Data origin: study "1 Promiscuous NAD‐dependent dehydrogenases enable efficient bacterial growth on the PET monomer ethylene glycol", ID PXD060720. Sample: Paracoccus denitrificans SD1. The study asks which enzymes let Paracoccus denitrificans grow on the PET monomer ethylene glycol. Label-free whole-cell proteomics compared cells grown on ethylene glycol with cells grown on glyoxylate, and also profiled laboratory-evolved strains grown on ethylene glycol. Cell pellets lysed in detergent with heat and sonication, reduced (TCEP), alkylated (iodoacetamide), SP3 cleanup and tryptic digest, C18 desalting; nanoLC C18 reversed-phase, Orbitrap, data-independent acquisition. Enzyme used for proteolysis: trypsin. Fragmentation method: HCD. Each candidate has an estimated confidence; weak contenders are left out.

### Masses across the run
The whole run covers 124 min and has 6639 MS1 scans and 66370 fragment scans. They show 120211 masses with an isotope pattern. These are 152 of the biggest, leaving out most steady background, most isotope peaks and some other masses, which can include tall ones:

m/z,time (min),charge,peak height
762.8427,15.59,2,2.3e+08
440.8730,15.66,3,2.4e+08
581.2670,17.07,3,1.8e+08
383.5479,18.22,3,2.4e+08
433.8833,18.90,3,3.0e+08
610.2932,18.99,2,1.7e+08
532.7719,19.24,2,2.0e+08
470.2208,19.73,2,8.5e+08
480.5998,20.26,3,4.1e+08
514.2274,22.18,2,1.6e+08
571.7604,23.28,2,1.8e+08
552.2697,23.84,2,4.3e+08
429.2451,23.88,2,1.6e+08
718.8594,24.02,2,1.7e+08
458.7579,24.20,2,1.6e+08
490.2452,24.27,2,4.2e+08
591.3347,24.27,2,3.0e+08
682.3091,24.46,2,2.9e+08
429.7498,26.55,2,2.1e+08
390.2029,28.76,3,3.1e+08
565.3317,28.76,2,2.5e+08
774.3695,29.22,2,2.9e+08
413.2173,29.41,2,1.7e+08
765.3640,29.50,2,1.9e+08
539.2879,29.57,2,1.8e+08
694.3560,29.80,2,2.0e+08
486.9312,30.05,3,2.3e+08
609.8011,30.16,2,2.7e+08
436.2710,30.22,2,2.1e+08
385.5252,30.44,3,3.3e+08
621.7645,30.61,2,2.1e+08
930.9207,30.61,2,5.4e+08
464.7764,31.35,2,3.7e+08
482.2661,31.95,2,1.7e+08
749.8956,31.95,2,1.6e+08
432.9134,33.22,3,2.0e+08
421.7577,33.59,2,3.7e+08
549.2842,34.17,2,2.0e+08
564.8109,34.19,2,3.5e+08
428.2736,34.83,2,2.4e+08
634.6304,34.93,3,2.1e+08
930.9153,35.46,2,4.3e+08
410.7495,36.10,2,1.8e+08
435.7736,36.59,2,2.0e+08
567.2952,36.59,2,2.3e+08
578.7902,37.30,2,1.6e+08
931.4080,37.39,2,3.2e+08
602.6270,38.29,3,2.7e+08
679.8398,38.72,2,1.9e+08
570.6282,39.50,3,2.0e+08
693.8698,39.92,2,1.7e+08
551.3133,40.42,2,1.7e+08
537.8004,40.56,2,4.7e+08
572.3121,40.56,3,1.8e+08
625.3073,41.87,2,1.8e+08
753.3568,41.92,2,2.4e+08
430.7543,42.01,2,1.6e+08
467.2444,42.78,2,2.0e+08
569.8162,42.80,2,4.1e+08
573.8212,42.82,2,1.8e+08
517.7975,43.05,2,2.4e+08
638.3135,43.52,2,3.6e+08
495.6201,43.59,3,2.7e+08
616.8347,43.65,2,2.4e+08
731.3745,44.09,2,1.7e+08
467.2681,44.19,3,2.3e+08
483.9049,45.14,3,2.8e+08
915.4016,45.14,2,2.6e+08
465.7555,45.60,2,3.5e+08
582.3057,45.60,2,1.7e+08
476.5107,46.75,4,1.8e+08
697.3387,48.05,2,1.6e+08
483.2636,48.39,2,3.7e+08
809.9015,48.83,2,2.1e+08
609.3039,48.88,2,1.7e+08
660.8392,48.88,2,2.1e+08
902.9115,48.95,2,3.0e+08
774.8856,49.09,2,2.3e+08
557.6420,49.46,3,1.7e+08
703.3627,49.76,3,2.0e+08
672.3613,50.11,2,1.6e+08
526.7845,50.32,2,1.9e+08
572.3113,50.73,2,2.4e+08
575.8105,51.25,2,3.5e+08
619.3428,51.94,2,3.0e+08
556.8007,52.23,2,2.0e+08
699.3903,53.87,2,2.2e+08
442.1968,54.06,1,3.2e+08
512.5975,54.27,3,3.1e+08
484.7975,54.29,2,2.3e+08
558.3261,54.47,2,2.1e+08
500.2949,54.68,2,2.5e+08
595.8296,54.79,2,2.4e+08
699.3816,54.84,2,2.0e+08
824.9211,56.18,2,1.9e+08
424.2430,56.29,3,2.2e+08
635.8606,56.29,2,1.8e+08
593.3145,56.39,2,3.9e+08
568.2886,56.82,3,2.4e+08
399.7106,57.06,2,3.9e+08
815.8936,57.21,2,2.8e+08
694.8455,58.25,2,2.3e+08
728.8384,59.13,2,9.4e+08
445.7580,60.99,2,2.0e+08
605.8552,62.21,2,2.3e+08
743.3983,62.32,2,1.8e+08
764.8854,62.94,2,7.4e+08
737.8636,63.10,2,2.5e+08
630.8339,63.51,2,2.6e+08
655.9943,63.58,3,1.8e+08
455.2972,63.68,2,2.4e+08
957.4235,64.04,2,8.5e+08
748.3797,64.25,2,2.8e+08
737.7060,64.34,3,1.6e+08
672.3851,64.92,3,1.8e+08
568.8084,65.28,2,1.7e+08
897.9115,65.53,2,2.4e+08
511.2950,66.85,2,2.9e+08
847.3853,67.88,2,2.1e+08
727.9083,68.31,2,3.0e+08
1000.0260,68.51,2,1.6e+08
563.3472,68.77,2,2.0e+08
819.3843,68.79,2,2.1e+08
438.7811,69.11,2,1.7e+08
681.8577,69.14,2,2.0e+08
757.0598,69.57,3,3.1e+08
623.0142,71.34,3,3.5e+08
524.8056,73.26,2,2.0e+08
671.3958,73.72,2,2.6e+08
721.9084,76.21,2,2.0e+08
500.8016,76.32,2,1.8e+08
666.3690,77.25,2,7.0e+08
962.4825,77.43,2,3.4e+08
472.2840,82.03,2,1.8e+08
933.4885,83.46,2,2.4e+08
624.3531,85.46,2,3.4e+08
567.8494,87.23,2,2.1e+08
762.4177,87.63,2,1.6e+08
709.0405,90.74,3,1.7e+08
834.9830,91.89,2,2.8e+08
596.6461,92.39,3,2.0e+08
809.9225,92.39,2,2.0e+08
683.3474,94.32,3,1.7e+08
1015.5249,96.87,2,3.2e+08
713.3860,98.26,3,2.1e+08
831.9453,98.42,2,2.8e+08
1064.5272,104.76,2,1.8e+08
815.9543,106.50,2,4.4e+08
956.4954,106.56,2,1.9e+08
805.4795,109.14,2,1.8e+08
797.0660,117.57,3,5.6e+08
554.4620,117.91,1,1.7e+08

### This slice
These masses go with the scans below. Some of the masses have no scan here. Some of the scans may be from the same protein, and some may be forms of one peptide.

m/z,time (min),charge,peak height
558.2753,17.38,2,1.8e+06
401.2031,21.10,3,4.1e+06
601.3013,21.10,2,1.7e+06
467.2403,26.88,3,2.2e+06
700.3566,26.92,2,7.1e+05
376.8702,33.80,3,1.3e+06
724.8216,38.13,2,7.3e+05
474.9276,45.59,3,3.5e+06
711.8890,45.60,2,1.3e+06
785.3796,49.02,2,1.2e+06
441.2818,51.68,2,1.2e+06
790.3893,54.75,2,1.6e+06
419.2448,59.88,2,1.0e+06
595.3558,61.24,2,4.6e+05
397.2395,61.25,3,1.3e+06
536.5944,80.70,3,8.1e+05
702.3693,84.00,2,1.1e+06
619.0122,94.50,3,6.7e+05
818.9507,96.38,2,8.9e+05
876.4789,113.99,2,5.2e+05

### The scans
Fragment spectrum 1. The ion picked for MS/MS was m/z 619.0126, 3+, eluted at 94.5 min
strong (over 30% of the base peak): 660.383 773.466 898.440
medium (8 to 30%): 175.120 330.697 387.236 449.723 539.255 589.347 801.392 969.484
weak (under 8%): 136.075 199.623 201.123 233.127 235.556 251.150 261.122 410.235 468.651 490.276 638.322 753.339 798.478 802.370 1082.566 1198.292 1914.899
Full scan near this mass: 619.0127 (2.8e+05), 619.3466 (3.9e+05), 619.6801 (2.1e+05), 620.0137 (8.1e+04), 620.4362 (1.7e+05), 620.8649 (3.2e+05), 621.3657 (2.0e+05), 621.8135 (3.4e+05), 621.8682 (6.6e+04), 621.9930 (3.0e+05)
Marked peaks: 175.120 y1 | 539.255 y4 | 638.322 y5 | 801.392 y6 | 898.440 y7 | 449.723 y7^2 | 969.484 y8 | 1082.566 y9 | 251.150 b2 | 490.276 b5 | 589.347 b6 | 660.383 b7 | 330.697 b7^2 | 773.466 b8 | 387.236 b8^2 | 261.122 y4-H2O^2 | 136.075 imm Y
ID: HLPAAVALLAPYVNSYR (confidence 0.99)

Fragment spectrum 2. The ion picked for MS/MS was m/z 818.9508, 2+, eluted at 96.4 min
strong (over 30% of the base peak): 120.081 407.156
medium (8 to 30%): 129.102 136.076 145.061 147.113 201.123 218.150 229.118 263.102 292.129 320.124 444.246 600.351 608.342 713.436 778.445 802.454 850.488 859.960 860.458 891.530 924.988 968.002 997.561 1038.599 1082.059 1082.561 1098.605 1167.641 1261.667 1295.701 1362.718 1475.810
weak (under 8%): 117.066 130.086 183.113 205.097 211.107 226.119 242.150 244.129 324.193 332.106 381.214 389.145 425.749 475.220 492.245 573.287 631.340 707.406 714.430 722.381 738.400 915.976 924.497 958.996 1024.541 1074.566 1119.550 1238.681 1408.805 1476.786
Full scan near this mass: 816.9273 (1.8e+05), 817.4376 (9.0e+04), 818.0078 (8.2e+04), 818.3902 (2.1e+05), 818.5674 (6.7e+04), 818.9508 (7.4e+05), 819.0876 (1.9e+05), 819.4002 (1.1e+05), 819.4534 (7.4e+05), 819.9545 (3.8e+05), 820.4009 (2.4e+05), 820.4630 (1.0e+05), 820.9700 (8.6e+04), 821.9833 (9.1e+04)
Marked peaks: 147.113 y1 | 608.342 y5 | 707.406 y6 | 778.445 y7 | 891.530 y8 | 1038.599 y9 | 1167.641 y10 | 1238.681 y11 | 1295.701 y12 | 229.118 b2 | 129.102 y1-H2O | 130.086 y1-NH3 | 211.107 b2-H2O | 324.193 b3-H2O | 381.214 b4-H2O | 201.123 a2 | 242.150 LGA internal | 120.081 imm F | 136.076 imm Y
ID: EVLGAEFIAVYQAVK (confidence 0.98)

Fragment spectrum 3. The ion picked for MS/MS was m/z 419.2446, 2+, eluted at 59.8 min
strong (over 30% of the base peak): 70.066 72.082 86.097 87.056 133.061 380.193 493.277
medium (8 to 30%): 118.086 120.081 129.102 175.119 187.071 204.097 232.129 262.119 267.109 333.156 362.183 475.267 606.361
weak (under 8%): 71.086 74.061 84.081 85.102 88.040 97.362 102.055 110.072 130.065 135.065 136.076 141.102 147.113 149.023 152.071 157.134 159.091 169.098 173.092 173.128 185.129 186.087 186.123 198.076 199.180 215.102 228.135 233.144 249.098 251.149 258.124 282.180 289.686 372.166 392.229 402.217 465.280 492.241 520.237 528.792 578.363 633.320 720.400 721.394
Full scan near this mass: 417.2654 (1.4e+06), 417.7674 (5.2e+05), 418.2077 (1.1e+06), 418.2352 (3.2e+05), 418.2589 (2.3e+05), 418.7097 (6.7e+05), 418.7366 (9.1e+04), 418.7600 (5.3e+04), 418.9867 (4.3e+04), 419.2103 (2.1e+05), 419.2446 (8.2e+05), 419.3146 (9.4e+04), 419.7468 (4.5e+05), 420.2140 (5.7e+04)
Marked peaks: 118.086 y1 | 232.129 y2 | 267.109 b2 | 380.193 b3 | 493.277 b4 | 606.361 b5 | 720.400 b6 | 215.102 y2-NH3 | 249.098 b2-H2O | 362.183 b3-H2O | 475.267 b4-H2O | 102.055 a1 | 465.280 a4 | 578.363 a5 | 228.135 LN internal | 251.149 HL internal | 72.082 imm V | 86.097 imm L/I | 87.056 imm N | 110.072 imm H
ID: EHLLLNV (confidence 0.99)

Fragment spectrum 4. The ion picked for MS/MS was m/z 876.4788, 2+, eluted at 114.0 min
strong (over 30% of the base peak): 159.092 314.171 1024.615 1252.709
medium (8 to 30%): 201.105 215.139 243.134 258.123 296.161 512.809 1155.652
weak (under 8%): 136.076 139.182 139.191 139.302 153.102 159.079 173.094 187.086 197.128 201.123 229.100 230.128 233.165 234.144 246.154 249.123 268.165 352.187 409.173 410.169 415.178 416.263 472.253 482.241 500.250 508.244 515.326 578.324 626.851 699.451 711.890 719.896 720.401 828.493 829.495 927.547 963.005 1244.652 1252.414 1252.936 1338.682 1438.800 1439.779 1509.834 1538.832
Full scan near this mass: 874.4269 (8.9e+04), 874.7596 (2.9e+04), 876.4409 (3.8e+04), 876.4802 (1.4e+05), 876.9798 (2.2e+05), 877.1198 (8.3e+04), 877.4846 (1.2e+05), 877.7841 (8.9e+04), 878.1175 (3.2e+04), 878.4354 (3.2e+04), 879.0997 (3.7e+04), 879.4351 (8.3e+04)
Marked peaks: 416.263 y4 | 515.326 y5 | 699.451 y7 | 828.493 y8 | 1024.615 y10 | 512.809 y10^2 | 1155.652 y11 | 578.324 y11^2 | 1252.709 y12 | 626.851 y12^2 | 1438.800 y13 | 719.896 y13^2 | 1509.834 y14 | 243.134 b2 | 314.171 b3 | 500.250 b4 | 296.161 b3-H2O | 482.241 b4-H2O | 215.139 a2 | 472.253 a4 | 197.128 PV internal | 201.105 PM-CO internal | 229.100 PM internal | 230.128 AW-CO internal | 258.123 AW internal | 415.178 WPM internal | 159.092 imm W | 829.495 y8 isotope
ID: EIAWPMPVEALVALGR (confidence 0.99)

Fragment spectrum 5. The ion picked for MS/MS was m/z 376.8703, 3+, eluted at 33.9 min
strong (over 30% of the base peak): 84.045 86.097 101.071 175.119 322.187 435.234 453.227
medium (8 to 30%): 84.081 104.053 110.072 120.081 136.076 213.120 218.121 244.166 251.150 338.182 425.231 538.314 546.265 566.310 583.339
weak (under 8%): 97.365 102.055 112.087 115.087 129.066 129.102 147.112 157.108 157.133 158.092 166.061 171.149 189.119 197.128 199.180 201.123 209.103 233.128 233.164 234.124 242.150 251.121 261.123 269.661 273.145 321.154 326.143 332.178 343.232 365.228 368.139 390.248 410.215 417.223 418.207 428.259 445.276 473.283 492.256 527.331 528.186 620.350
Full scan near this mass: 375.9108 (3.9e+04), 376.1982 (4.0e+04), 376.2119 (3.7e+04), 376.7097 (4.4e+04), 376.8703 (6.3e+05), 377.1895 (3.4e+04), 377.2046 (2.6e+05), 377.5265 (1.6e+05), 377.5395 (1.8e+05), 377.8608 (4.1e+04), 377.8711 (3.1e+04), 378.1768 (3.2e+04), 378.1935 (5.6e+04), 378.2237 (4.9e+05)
Marked peaks: 175.119 y1 | 338.182 y2 | 435.234 y3 | 218.121 y3^2 | 251.150 b2 | 322.187 b3 | 453.227 b4 | 566.310 b5 | 157.108 y1-H2O | 158.092 y1-NH3 | 321.154 y2-NH3 | 417.223 y3-H2O | 418.207 y3-NH3 | 546.265 y4-NH3 | 425.231 a4 | 538.314 a5 | 209.103 HA internal | 233.128 PY-CO internal | 242.150 LQ internal | 261.123 PY internal | 84.045 imm Q-NH3 | 86.097 imm L/I | 101.071 imm Q | 104.053 imm M | 110.072 imm H | 112.087 imm R-NH3 | 136.076 imm Y
ID: LHAMLQPYR (confidence 0.99)

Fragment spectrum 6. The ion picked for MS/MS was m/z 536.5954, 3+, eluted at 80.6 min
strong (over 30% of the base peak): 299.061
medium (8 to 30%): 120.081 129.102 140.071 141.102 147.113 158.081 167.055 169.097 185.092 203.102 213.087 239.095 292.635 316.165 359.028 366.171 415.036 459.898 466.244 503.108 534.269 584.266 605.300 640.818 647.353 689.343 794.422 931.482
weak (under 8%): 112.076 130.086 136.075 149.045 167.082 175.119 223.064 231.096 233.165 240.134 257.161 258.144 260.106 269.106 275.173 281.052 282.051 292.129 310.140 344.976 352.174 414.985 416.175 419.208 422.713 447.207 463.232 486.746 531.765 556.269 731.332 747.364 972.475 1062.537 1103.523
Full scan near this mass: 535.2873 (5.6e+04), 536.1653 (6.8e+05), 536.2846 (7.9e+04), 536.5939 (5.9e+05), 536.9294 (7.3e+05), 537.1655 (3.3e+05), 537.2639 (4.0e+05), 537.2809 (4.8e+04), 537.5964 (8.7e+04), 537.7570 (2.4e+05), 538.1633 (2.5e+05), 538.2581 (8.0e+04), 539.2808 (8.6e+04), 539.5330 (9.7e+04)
Marked peaks: 147.113 y1 | 275.173 y2 | 463.232 y4 | 534.269 y5 | 647.353 y6 | 794.422 y7 | 931.482 y8 | 466.244 y8^2 | 531.765 y9^2 | 605.300 y10^2 | 640.818 y11^2 | 689.343 y12^2 | 459.898 y12^3 | 231.096 b2 | 731.332 b13^2 | 129.102 y1-H2O | 130.086 y1-NH3 | 257.161 y2-H2O | 258.144 y2-NH3 | 213.087 b2-H2O | 310.140 b3-H2O | 203.102 a2 | 260.106 AGM internal | 316.165 PAF internal | 416.175 FMH internal | 447.207 PAFM internal | 584.266 PAFMH internal | 120.081 imm F
ID: ETPAFMHFIAGMQK (confidence 0.99)

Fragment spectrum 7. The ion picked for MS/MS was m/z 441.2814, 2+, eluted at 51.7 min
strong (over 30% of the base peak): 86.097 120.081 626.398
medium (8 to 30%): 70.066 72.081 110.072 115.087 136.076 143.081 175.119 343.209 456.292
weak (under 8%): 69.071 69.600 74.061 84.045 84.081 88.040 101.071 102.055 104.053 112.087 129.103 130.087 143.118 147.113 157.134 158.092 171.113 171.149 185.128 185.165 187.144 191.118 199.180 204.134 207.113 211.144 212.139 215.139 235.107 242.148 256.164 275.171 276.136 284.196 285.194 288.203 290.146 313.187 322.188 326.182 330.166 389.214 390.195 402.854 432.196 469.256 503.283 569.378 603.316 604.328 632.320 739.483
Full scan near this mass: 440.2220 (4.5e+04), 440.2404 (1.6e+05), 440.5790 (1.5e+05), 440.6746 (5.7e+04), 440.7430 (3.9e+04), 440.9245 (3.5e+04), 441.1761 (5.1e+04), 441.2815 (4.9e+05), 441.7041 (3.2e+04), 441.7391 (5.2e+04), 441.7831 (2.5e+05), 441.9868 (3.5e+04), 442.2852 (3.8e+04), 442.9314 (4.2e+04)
Marked peaks: 175.119 y1 | 343.209 y3 | 456.292 y4 | 569.378 y5 | 285.194 y5^2 | 626.398 y6 | 739.483 y7 | 143.081 b2 | 256.164 b3 | 313.187 b4 | 158.092 y1-NH3 | 326.182 y3-NH3 | 115.087 a2 | 143.118 LG-CO internal | 157.134 AL-CO internal | 171.113 LG internal | 185.128 AL internal | 211.144 LP internal | 242.148 ALG internal | 284.196 LGL internal | 70.066 imm P | 86.097 imm L/I | 112.087 imm R-NH3
ID: AALGLLPAR (confidence 0.99)

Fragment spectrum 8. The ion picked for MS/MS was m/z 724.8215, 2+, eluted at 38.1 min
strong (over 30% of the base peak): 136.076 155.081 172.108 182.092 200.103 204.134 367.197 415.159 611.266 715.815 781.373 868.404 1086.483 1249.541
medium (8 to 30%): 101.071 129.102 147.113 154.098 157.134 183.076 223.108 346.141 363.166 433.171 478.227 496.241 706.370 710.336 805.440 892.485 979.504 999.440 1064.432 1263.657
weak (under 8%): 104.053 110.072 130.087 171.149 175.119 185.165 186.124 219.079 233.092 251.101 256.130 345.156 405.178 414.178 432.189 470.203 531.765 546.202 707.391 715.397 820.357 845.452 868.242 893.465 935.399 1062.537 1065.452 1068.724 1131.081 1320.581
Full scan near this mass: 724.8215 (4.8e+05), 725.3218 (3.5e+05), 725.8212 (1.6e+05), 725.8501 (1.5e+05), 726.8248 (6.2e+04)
Marked peaks: 147.113 y1 | 204.134 y2 | 367.197 y3 | 496.241 y4 | 611.266 y5 | 710.336 y6 | 781.373 y7 | 868.404 y8 | 999.440 y9 | 1086.483 y10 | 1249.541 y11 | 1320.581 y12 | 200.103 b2 | 363.166 b3 | 129.102 y1-H2O | 130.087 y1-NH3 | 186.124 y2-H2O | 478.227 y4-H2O | 182.092 b2-H2O | 183.076 b2-NH3 | 345.156 b3-H2O | 346.141 b3-NH3 | 432.189 b4-H2O | 433.171 b4-NH3 | 935.399 b9-H2O | 1064.432 b10-H2O | 101.071 a1 | 172.108 a2 | 715.815 parent-H2O^2 | 219.079 SM internal | 223.108 YS-CO internal | 233.092 YS-H2O internal | 251.101 YS internal | 104.053 imm M | 136.076 imm Y
ID: QAYSMSAVDEYGK (confidence 0.99)

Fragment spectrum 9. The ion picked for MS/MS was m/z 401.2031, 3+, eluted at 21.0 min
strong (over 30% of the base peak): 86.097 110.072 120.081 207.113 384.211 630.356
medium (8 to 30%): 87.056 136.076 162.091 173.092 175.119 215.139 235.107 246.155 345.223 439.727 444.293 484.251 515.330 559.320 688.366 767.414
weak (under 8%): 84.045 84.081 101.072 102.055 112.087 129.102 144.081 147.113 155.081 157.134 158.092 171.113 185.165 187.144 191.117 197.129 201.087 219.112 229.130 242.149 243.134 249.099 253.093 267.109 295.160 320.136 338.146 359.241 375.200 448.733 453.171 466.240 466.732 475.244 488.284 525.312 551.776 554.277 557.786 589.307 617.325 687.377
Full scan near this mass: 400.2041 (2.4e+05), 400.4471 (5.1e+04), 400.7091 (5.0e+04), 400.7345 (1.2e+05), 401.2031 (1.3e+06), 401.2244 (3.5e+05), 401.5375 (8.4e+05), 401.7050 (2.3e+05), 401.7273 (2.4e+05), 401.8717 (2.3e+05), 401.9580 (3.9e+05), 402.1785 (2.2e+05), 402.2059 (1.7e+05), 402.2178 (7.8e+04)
Marked peaks: 175.119 y1 | 246.155 y2 | 345.223 y3 | 444.293 y4 | 515.330 y5 | 630.356 y6 | 767.414 y7 | 384.211 y7^2 | 448.733 y8^2 | 484.251 y9^2 | 557.786 y10^2 | 235.107 b2 | 158.092 y1-NH3 | 229.130 y2-NH3 | 439.727 y8-H2O^2 | 475.244 y9-H2O^2 | 207.113 a2 | 171.113 AV internal | 173.092 AE-CO internal | 191.117 FA-CO internal | 201.087 AE internal | 219.112 FA internal | 249.099 EH-H2O internal | 253.093 HD internal | 267.109 EH internal | 320.136 AEH-H2O internal | 338.146 AEH internal | 453.171 AEHD internal | 84.045 imm E-H2O | 102.055 imm E | 110.072 imm H | 112.087 imm R-NH3 | 120.081 imm F
ID: SFAEHDAVVAR (confidence 0.99)

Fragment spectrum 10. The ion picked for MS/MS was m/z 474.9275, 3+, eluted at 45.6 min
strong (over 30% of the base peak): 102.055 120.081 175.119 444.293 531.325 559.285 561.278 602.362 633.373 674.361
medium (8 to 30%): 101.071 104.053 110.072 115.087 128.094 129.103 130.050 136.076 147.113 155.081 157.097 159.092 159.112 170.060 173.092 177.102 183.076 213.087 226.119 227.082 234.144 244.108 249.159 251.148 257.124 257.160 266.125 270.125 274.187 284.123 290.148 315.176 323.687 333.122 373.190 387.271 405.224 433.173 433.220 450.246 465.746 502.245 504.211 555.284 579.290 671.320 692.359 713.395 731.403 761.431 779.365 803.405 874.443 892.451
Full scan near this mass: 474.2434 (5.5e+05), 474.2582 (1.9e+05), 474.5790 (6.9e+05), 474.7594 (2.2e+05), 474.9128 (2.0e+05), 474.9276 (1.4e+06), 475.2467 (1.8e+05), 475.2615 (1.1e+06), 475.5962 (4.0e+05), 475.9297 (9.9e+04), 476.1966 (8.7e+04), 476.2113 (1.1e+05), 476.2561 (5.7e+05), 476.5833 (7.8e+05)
Marked peaks: 175.119 y1 | 274.187 y2 | 387.271 y3 | 444.293 y4 | 531.325 y5 | 602.362 y6 | 731.403 y7 | 226.119 b4^2 | 579.290 b5 | 290.148 b5^2 | 892.451 b8 | 257.160 y2-NH3 | 713.395 y7-H2O | 183.076 b2-H2O | 433.220 b4-H2O | 561.278 b5-H2O | 674.361 b6-H2O | 803.405 b7-H2O | 874.443 b8-H2O | 102.055 a1 | 173.092 a2 | 251.148 LH internal | 266.125 HQ internal | 450.246 ALHQ internal | 101.071 imm Q | 110.072 imm H
ID: EALHQLEASGLVR (confidence 0.99)

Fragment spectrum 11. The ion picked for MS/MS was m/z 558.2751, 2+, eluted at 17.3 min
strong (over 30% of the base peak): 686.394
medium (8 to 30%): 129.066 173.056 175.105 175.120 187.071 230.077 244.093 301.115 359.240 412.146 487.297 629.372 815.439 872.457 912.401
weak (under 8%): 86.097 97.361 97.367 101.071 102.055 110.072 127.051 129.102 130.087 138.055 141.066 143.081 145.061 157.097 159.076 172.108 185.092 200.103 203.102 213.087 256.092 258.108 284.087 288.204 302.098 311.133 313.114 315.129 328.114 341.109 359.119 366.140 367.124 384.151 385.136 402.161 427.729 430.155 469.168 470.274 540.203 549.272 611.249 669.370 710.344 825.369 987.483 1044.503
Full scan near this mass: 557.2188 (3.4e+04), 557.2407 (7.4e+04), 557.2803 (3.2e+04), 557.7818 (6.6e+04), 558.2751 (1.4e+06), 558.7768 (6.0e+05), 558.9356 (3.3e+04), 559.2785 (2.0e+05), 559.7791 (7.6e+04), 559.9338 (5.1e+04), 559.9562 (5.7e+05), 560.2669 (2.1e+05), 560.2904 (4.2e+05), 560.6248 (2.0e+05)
Marked peaks: 175.120 y1 | 288.204 y2 | 359.240 y3 | 487.297 y4 | 629.372 y6 | 686.394 y7 | 815.439 y8 | 872.457 y9 | 987.483 y10 | 1044.503 y11 | 129.066 b2 | 244.093 b3 | 301.115 b4 | 430.155 b5 | 470.274 y4-NH3 | 669.370 y7-NH3 | 427.729 y9-H2O^2 | 412.146 b5-H2O | 469.168 b6-H2O | 540.203 b7-H2O | 611.249 b8-H2O | 101.071 a2 | 402.161 a5 | 549.272 parent-H2O^2 | 143.081 AA internal | 145.061 GD-CO internal | 159.076 GE-CO internal | 172.108 AQ-CO internal | 173.056 GD internal | 187.071 GE internal | 200.103 AQ internal | 230.077 GDG internal | 258.108 EGA internal | 284.087 DGE-H2O internal | 302.098 DGE internal | 315.129 GEGA internal | 359.119 GDGE internal | 86.097 imm L/I | 102.055 imm E
ID: AGDGEGAAQALR (confidence 0.99)

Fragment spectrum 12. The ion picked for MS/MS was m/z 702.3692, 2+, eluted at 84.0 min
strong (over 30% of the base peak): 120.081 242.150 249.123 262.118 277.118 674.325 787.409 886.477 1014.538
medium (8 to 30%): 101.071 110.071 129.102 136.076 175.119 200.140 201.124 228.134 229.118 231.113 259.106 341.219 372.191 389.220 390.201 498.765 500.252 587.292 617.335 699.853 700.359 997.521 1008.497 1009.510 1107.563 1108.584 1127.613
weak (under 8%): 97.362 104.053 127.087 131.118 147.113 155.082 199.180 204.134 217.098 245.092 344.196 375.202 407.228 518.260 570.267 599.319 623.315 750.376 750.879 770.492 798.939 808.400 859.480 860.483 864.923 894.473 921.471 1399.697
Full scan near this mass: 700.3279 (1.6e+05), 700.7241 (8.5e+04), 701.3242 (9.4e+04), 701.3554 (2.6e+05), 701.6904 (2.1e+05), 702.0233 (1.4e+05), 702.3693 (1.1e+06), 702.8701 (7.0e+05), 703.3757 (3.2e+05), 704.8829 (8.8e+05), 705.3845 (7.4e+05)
Marked peaks: 175.119 y1 | 587.292 y4 | 674.325 y5 | 787.409 y6 | 886.477 y7 | 1014.538 y8 | 1127.613 y9 | 277.118 b2 | 390.201 b3 | 518.260 b4 | 617.335 b5 | 570.267 y4-NH3 | 498.765 y8-H2O^2 | 259.106 b2-H2O | 372.191 b3-H2O | 500.252 b4-H2O | 599.319 b5-H2O | 249.123 a2 | 200.140 QV-CO internal | 201.124 IS internal | 228.134 QV internal | 242.150 LQ internal | 341.219 LQV internal | 389.220 FLQ internal | 101.071 imm Q | 120.081 imm F
ID: EFLQVISPWER (confidence 0.99)

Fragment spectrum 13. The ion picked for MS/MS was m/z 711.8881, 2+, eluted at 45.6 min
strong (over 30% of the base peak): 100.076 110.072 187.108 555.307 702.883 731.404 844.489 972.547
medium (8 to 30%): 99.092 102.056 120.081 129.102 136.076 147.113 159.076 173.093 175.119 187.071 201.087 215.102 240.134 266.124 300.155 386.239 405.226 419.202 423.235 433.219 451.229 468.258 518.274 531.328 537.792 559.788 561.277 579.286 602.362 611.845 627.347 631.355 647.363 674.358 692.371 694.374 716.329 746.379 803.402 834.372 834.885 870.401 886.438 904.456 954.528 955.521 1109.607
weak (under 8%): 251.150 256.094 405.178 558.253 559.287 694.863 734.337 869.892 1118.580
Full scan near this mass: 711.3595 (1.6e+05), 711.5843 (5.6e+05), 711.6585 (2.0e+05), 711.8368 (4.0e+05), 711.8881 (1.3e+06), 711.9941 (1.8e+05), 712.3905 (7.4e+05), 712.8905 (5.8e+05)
Same neutral mass as scan 10, in a different charge state and at about the same time. Recurring here: scan 10's b5, y1, y5, y6 and y7.
Marked peaks: 175.119 y1 | 531.328 y5 | 602.362 y6 | 731.404 y7 | 844.489 y8 | 972.547 y9 | 1109.607 y10 | 555.307 y10^2 | 611.845 y11^2 | 647.363 y12^2 | 201.087 b2 | 451.229 b4 | 579.286 b5 | 692.371 b6 | 954.528 y9-H2O | 955.521 y9-NH3 | 433.219 b4-H2O | 561.277 b5-H2O | 674.358 b6-H2O | 803.402 b7-H2O | 102.056 a1 | 173.093 a2 | 423.235 a4 | 702.883 parent-H2O^2 | 159.076 AS internal | 251.150 LH internal | 266.124 HQ internal | 110.072 imm H
ID: EALHQLEASGLVR (confidence 0.99)
Probably mixed in: RFDVIDGTAEAGDSDITDHAEPGSPAAK (4+, m/z 711.33): 147.113 y1 | 386.239 y4 | 419.202 b3 | 518.274 b4 | 627.347 y7 | 631.355 b5 | 746.379 b6 | 904.456 b8

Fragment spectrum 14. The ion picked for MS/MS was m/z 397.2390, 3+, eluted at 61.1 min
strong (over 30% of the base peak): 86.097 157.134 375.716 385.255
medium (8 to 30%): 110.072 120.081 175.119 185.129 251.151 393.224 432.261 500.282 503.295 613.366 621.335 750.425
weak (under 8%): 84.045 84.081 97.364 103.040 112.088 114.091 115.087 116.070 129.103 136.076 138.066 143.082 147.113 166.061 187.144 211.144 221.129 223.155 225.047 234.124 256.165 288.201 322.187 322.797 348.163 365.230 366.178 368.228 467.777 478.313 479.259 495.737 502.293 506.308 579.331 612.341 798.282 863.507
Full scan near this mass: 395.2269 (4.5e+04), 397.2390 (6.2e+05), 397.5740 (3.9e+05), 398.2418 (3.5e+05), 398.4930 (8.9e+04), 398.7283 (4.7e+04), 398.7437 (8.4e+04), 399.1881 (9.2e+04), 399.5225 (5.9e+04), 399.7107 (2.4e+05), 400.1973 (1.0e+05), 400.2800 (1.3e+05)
Marked peaks: 175.119 y1 | 288.201 y2 | 385.255 y3 | 500.282 y4 | 613.366 y5 | 750.425 y6 | 375.716 y6^2 | 863.507 y7 | 432.261 y7^2 | 467.777 y8^2 | 503.295 y9^2 | 185.129 b2 | 256.165 b3 | 368.228 y3-NH3 | 157.134 a2 | 115.087 AA-CO internal | 143.082 AA internal | 211.144 PL internal | 223.155 LH-CO internal | 251.151 LH internal | 322.187 ALH internal | 366.178 HLD internal | 393.224 AALH internal | 479.259 LHLD internal | 86.097 imm L/I | 110.072 imm H | 112.088 imm R-NH3
ID: AIAALHLDPLR (confidence 0.99)

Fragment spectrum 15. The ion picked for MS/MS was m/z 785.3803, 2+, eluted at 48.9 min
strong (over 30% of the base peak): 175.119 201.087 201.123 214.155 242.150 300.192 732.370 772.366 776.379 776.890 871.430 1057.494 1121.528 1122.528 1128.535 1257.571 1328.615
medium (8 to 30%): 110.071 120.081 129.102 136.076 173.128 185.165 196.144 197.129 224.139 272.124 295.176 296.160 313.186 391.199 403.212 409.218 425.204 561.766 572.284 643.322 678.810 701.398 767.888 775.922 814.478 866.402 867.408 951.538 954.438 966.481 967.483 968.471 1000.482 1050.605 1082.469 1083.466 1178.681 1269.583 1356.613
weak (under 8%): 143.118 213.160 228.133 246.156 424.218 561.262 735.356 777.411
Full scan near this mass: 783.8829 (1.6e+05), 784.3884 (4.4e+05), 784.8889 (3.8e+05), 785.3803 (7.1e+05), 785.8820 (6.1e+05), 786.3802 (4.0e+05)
Marked peaks: 175.119 y1 | 246.156 y2 | 409.218 y3 | 572.284 y4 | 643.322 y5 | 772.366 y6 | 871.430 y7 | 1000.482 y8 | 1057.494 y9 | 1128.535 y10 | 1257.571 y11 | 1328.615 y12 | 242.150 b2 | 313.186 b3 | 224.139 b2-H2O | 295.176 b3-H2O | 296.160 b3-NH3 | 424.218 b4-H2O | 425.204 b4-NH3 | 214.155 a2 | 776.379 parent-H2O^2 | 201.087 AE internal | 272.124 AEA internal | 136.076 imm Y
ID: QLAEAGEVEAYYAR (confidence 0.99)

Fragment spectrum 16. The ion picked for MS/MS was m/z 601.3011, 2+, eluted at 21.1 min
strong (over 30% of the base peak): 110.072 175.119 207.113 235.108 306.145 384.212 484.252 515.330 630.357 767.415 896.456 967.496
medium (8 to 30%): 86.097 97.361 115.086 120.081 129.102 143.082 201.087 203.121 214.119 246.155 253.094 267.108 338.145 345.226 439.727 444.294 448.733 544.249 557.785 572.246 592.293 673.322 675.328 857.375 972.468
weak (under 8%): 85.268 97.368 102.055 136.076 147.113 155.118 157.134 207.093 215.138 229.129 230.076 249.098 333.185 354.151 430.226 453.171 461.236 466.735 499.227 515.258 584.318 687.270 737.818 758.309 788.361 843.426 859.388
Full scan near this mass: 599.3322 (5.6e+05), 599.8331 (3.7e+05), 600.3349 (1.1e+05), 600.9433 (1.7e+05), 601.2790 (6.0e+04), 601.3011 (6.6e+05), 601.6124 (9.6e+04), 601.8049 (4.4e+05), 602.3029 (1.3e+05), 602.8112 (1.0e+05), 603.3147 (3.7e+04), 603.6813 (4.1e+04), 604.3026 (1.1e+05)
The same neutral mass as scan 9, in a different charge state and at about the same time. The peaks in common include scan 9's y4, y5, y6, y7, y7^2, y8^2, y9^2 and y10^2.
Marked peaks: 175.119 y1 | 246.155 y2 | 345.226 y3 | 444.294 y4 | 515.330 y5 | 630.357 y6 | 767.415 y7 | 384.212 y7^2 | 896.456 y8 | 448.733 y8^2 | 967.496 y9 | 484.252 y9^2 | 557.785 y10^2 | 235.108 b2 | 306.145 b3 | 572.246 b5 | 687.270 b6 | 758.309 b7 | 857.375 b8 | 229.129 y2-NH3 | 439.727 y8-H2O^2 | 207.113 a2 | 544.249 a5 | 592.293 parent-H2O^2 | 201.087 AE internal | 249.098 EH-H2O internal | 253.094 HD internal | 267.108 EH internal | 338.145 AEH internal | 453.171 AEHD internal | 102.055 imm E | 110.072 imm H | 120.081 imm F
ID: SFAEHDAVVAR (confidence 0.99)
Probably mixed in: AAALYAENHADPQDGTR (3+, m/z 600.62): 143.082 b2 | 214.119 b3 | 333.185 y3 | 673.322 y6 | 859.388 y8

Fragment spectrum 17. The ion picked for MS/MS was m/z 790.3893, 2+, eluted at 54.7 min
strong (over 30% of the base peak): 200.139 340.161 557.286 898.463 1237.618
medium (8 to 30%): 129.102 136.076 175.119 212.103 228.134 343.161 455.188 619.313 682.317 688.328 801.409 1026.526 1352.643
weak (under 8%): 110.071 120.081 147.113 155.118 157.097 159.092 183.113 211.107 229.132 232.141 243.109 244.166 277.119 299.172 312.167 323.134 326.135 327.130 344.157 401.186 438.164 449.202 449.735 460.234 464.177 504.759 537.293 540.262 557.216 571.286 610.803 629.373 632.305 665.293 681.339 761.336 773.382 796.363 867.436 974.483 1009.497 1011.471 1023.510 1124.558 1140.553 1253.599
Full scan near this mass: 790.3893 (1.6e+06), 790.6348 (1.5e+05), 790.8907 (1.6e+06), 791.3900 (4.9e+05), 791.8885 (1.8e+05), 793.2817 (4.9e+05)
Marked peaks: 175.119 y1 | 232.141 y2 | 460.234 y4 | 557.286 y5 | 688.328 y6 | 801.409 y7 | 898.463 y8 | 449.735 y8^2 | 1026.526 y9 | 1237.618 y11 | 619.313 y11^2 | 1352.643 y12 | 228.134 b2 | 343.161 b3 | 682.317 b6 | 540.262 y5-NH3 | 1009.497 y9-NH3 | 610.803 y11-NH3^2 | 211.107 b2-NH3 | 326.135 b3-NH3 | 665.293 b6-NH3 | 200.139 a2 | 212.103 PN internal | 243.109 NQ internal | 327.130 DPN internal | 340.161 PNQ internal | 455.188 DPNQ internal | 681.339 PNQPIM internal
ID: NIDPNQPIMPPMGR (confidence 0.99)

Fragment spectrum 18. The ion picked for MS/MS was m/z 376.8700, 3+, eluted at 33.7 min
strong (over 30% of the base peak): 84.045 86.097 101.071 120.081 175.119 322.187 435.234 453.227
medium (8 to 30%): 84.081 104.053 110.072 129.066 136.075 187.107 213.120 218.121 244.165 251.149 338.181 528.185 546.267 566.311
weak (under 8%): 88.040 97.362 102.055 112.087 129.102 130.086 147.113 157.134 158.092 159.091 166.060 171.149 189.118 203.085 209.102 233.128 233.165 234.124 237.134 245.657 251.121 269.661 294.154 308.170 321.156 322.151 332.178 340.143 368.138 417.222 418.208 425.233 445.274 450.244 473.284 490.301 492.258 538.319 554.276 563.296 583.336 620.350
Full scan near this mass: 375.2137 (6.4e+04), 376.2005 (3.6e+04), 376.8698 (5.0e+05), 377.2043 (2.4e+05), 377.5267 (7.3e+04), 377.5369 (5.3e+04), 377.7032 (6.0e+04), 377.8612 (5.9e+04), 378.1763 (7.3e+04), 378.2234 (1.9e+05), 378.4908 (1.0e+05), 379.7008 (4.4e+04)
The same precursor as scan 5 and at about the same time. Recurring here: that scan's b2, b3, b4, b5, y1, y2, y3 and y3^2.
Marked peaks: 175.119 y1 | 338.181 y2 | 435.234 y3 | 218.121 y3^2 | 563.296 y4 | 251.149 b2 | 322.187 b3 | 453.227 b4 | 566.311 b5 | 158.092 y1-NH3 | 321.156 y2-NH3 | 417.222 y3-H2O | 418.208 y3-NH3 | 546.267 y4-NH3 | 425.233 a4 | 538.319 a5 | 203.085 AM internal | 209.102 HA internal | 340.143 HAM internal | 84.045 imm Q-NH3 | 86.097 imm L/I | 101.071 imm Q | 104.053 imm M | 110.072 imm H | 112.087 imm R-NH3 | 136.075 imm Y
ID: LHAMLQPYR (confidence 0.99)

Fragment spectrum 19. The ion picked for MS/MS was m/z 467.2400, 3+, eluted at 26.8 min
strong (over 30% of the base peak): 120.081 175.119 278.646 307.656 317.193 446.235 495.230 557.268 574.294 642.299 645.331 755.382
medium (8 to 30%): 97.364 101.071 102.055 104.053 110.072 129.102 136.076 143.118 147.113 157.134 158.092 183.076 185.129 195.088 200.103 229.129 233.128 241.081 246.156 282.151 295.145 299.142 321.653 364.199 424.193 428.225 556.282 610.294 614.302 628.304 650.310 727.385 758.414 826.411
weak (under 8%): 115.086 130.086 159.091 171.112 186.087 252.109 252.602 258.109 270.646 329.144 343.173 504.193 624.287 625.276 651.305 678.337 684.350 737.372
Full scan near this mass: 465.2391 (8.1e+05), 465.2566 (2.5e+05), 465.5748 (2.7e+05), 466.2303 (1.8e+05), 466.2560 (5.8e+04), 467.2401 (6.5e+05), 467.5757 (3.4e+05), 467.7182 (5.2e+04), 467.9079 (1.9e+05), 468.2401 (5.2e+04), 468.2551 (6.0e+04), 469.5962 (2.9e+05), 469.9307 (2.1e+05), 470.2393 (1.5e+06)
Marked peaks: 175.119 y1 | 246.156 y2 | 317.193 y3 | 446.235 y4 | 574.294 y5 | 645.331 y6 | 758.414 y7 | 424.193 b4 | 495.230 b5 | 642.299 b6 | 321.653 b6^2 | 755.382 b7 | 158.092 y1-NH3 | 229.129 y2-NH3 | 428.225 y4-H2O | 556.282 y5-H2O | 557.268 y5-NH3 | 278.646 y5-H2O^2 | 628.304 y6-NH3 | 624.287 b6-H2O | 625.276 b6-NH3 | 737.372 b7-H2O | 614.302 a6 | 727.385 a7 | 157.134 LA-CO internal | 185.129 LA internal | 186.087 NA internal | 200.103 AQ internal | 252.109 HN internal | 258.109 QE internal | 329.144 AQE internal | 101.071 imm Q | 102.055 imm E | 110.072 imm H | 120.081 imm F
ID: ATHNAFLAQEAAR (confidence 0.99)

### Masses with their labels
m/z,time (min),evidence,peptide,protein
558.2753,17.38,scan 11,AGDGEGAAQALR,"Transcriptional regulator, GntR family (A1B2S5)"
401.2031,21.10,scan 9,SFAEHDAVVAR,"Transcriptional regulator, GntR family (A1B2S5)"
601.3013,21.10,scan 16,SFAEHDAVVAR,"Transcriptional regulator, GntR family (A1B2S5)"
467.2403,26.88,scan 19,ATHNAFLAQEAAR,"Transcriptional regulator, GntR family (A1B2S5)"
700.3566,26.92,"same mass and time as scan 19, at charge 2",ATHNAFLAQEAAR,"Transcriptional regulator, GntR family (A1B2S5)"
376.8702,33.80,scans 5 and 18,LHAMLQPYR,"Transcriptional regulator, GntR family (A1B2S5)"
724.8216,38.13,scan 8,QAYSMSAVDEYGK,L-glutamine synthetase (A1B1V4)
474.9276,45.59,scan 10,EALHQLEASGLVR,"Transcriptional regulator, GntR family (A1B2S5)"
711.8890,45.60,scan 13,EALHQLEASGLVR,"Transcriptional regulator, GntR family (A1B2S5)"
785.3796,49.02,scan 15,QLAEAGEVEAYYAR,"Transcriptional regulator, GntR family (A1B2S5)"
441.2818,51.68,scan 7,AALGLLPAR,ABC transporter related protein (A1BAA5)
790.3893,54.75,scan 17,NIDPNQPIMPPMGR,L-glutamine synthetase (A1B1V4)
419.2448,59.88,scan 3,EHLLLNV,L-glutamine synthetase (A1B1V4)
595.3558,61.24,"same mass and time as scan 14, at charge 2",AIAALHLDPLR,ABC transporter related protein (A1BAA5)
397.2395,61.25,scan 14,AIAALHLDPLR,ABC transporter related protein (A1BAA5)
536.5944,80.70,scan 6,ETPAFMHFIAGMQK,L-glutamine synthetase (A1B1V4)
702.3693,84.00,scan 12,EFLQVISPWER,L-glutamine synthetase (A1B1V4)
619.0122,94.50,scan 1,HLPAAVALLAPYVNSYR,L-glutamine synthetase (A1B1V4)
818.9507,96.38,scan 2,EVLGAEFIAVYQAVK,L-glutamine synthetase (A1B1V4)
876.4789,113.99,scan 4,EIAWPMPVEALVALGR,ABC transporter related protein (A1BAA5)

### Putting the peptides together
- Scans 1, 2, 3, 6, 8, 12 and 17: 7 peptides of L-glutamine synthetase (Pden_1397, A1B1V4). These scans cover residues 150-163, 172-184, 284-314, 415-429 and 435-452 of its 452 residues.
- Scans 4, 7 and 14: 3 peptides of ABC transporter related protein (Pden_4385, A1BAA5). These scans cover residues 46-54, 79-94 and 112-122 of its 251 residues.
- Scans 5, 9, 10, 11, 13, 15, 16, 18 and 19: 6 peptides of Transcriptional regulator, GntR family (Pden_1722, A1B2S5). These scans cover residues 47-59, 115-128, 139-160, 173-183 and 186-197 of its 218 residues.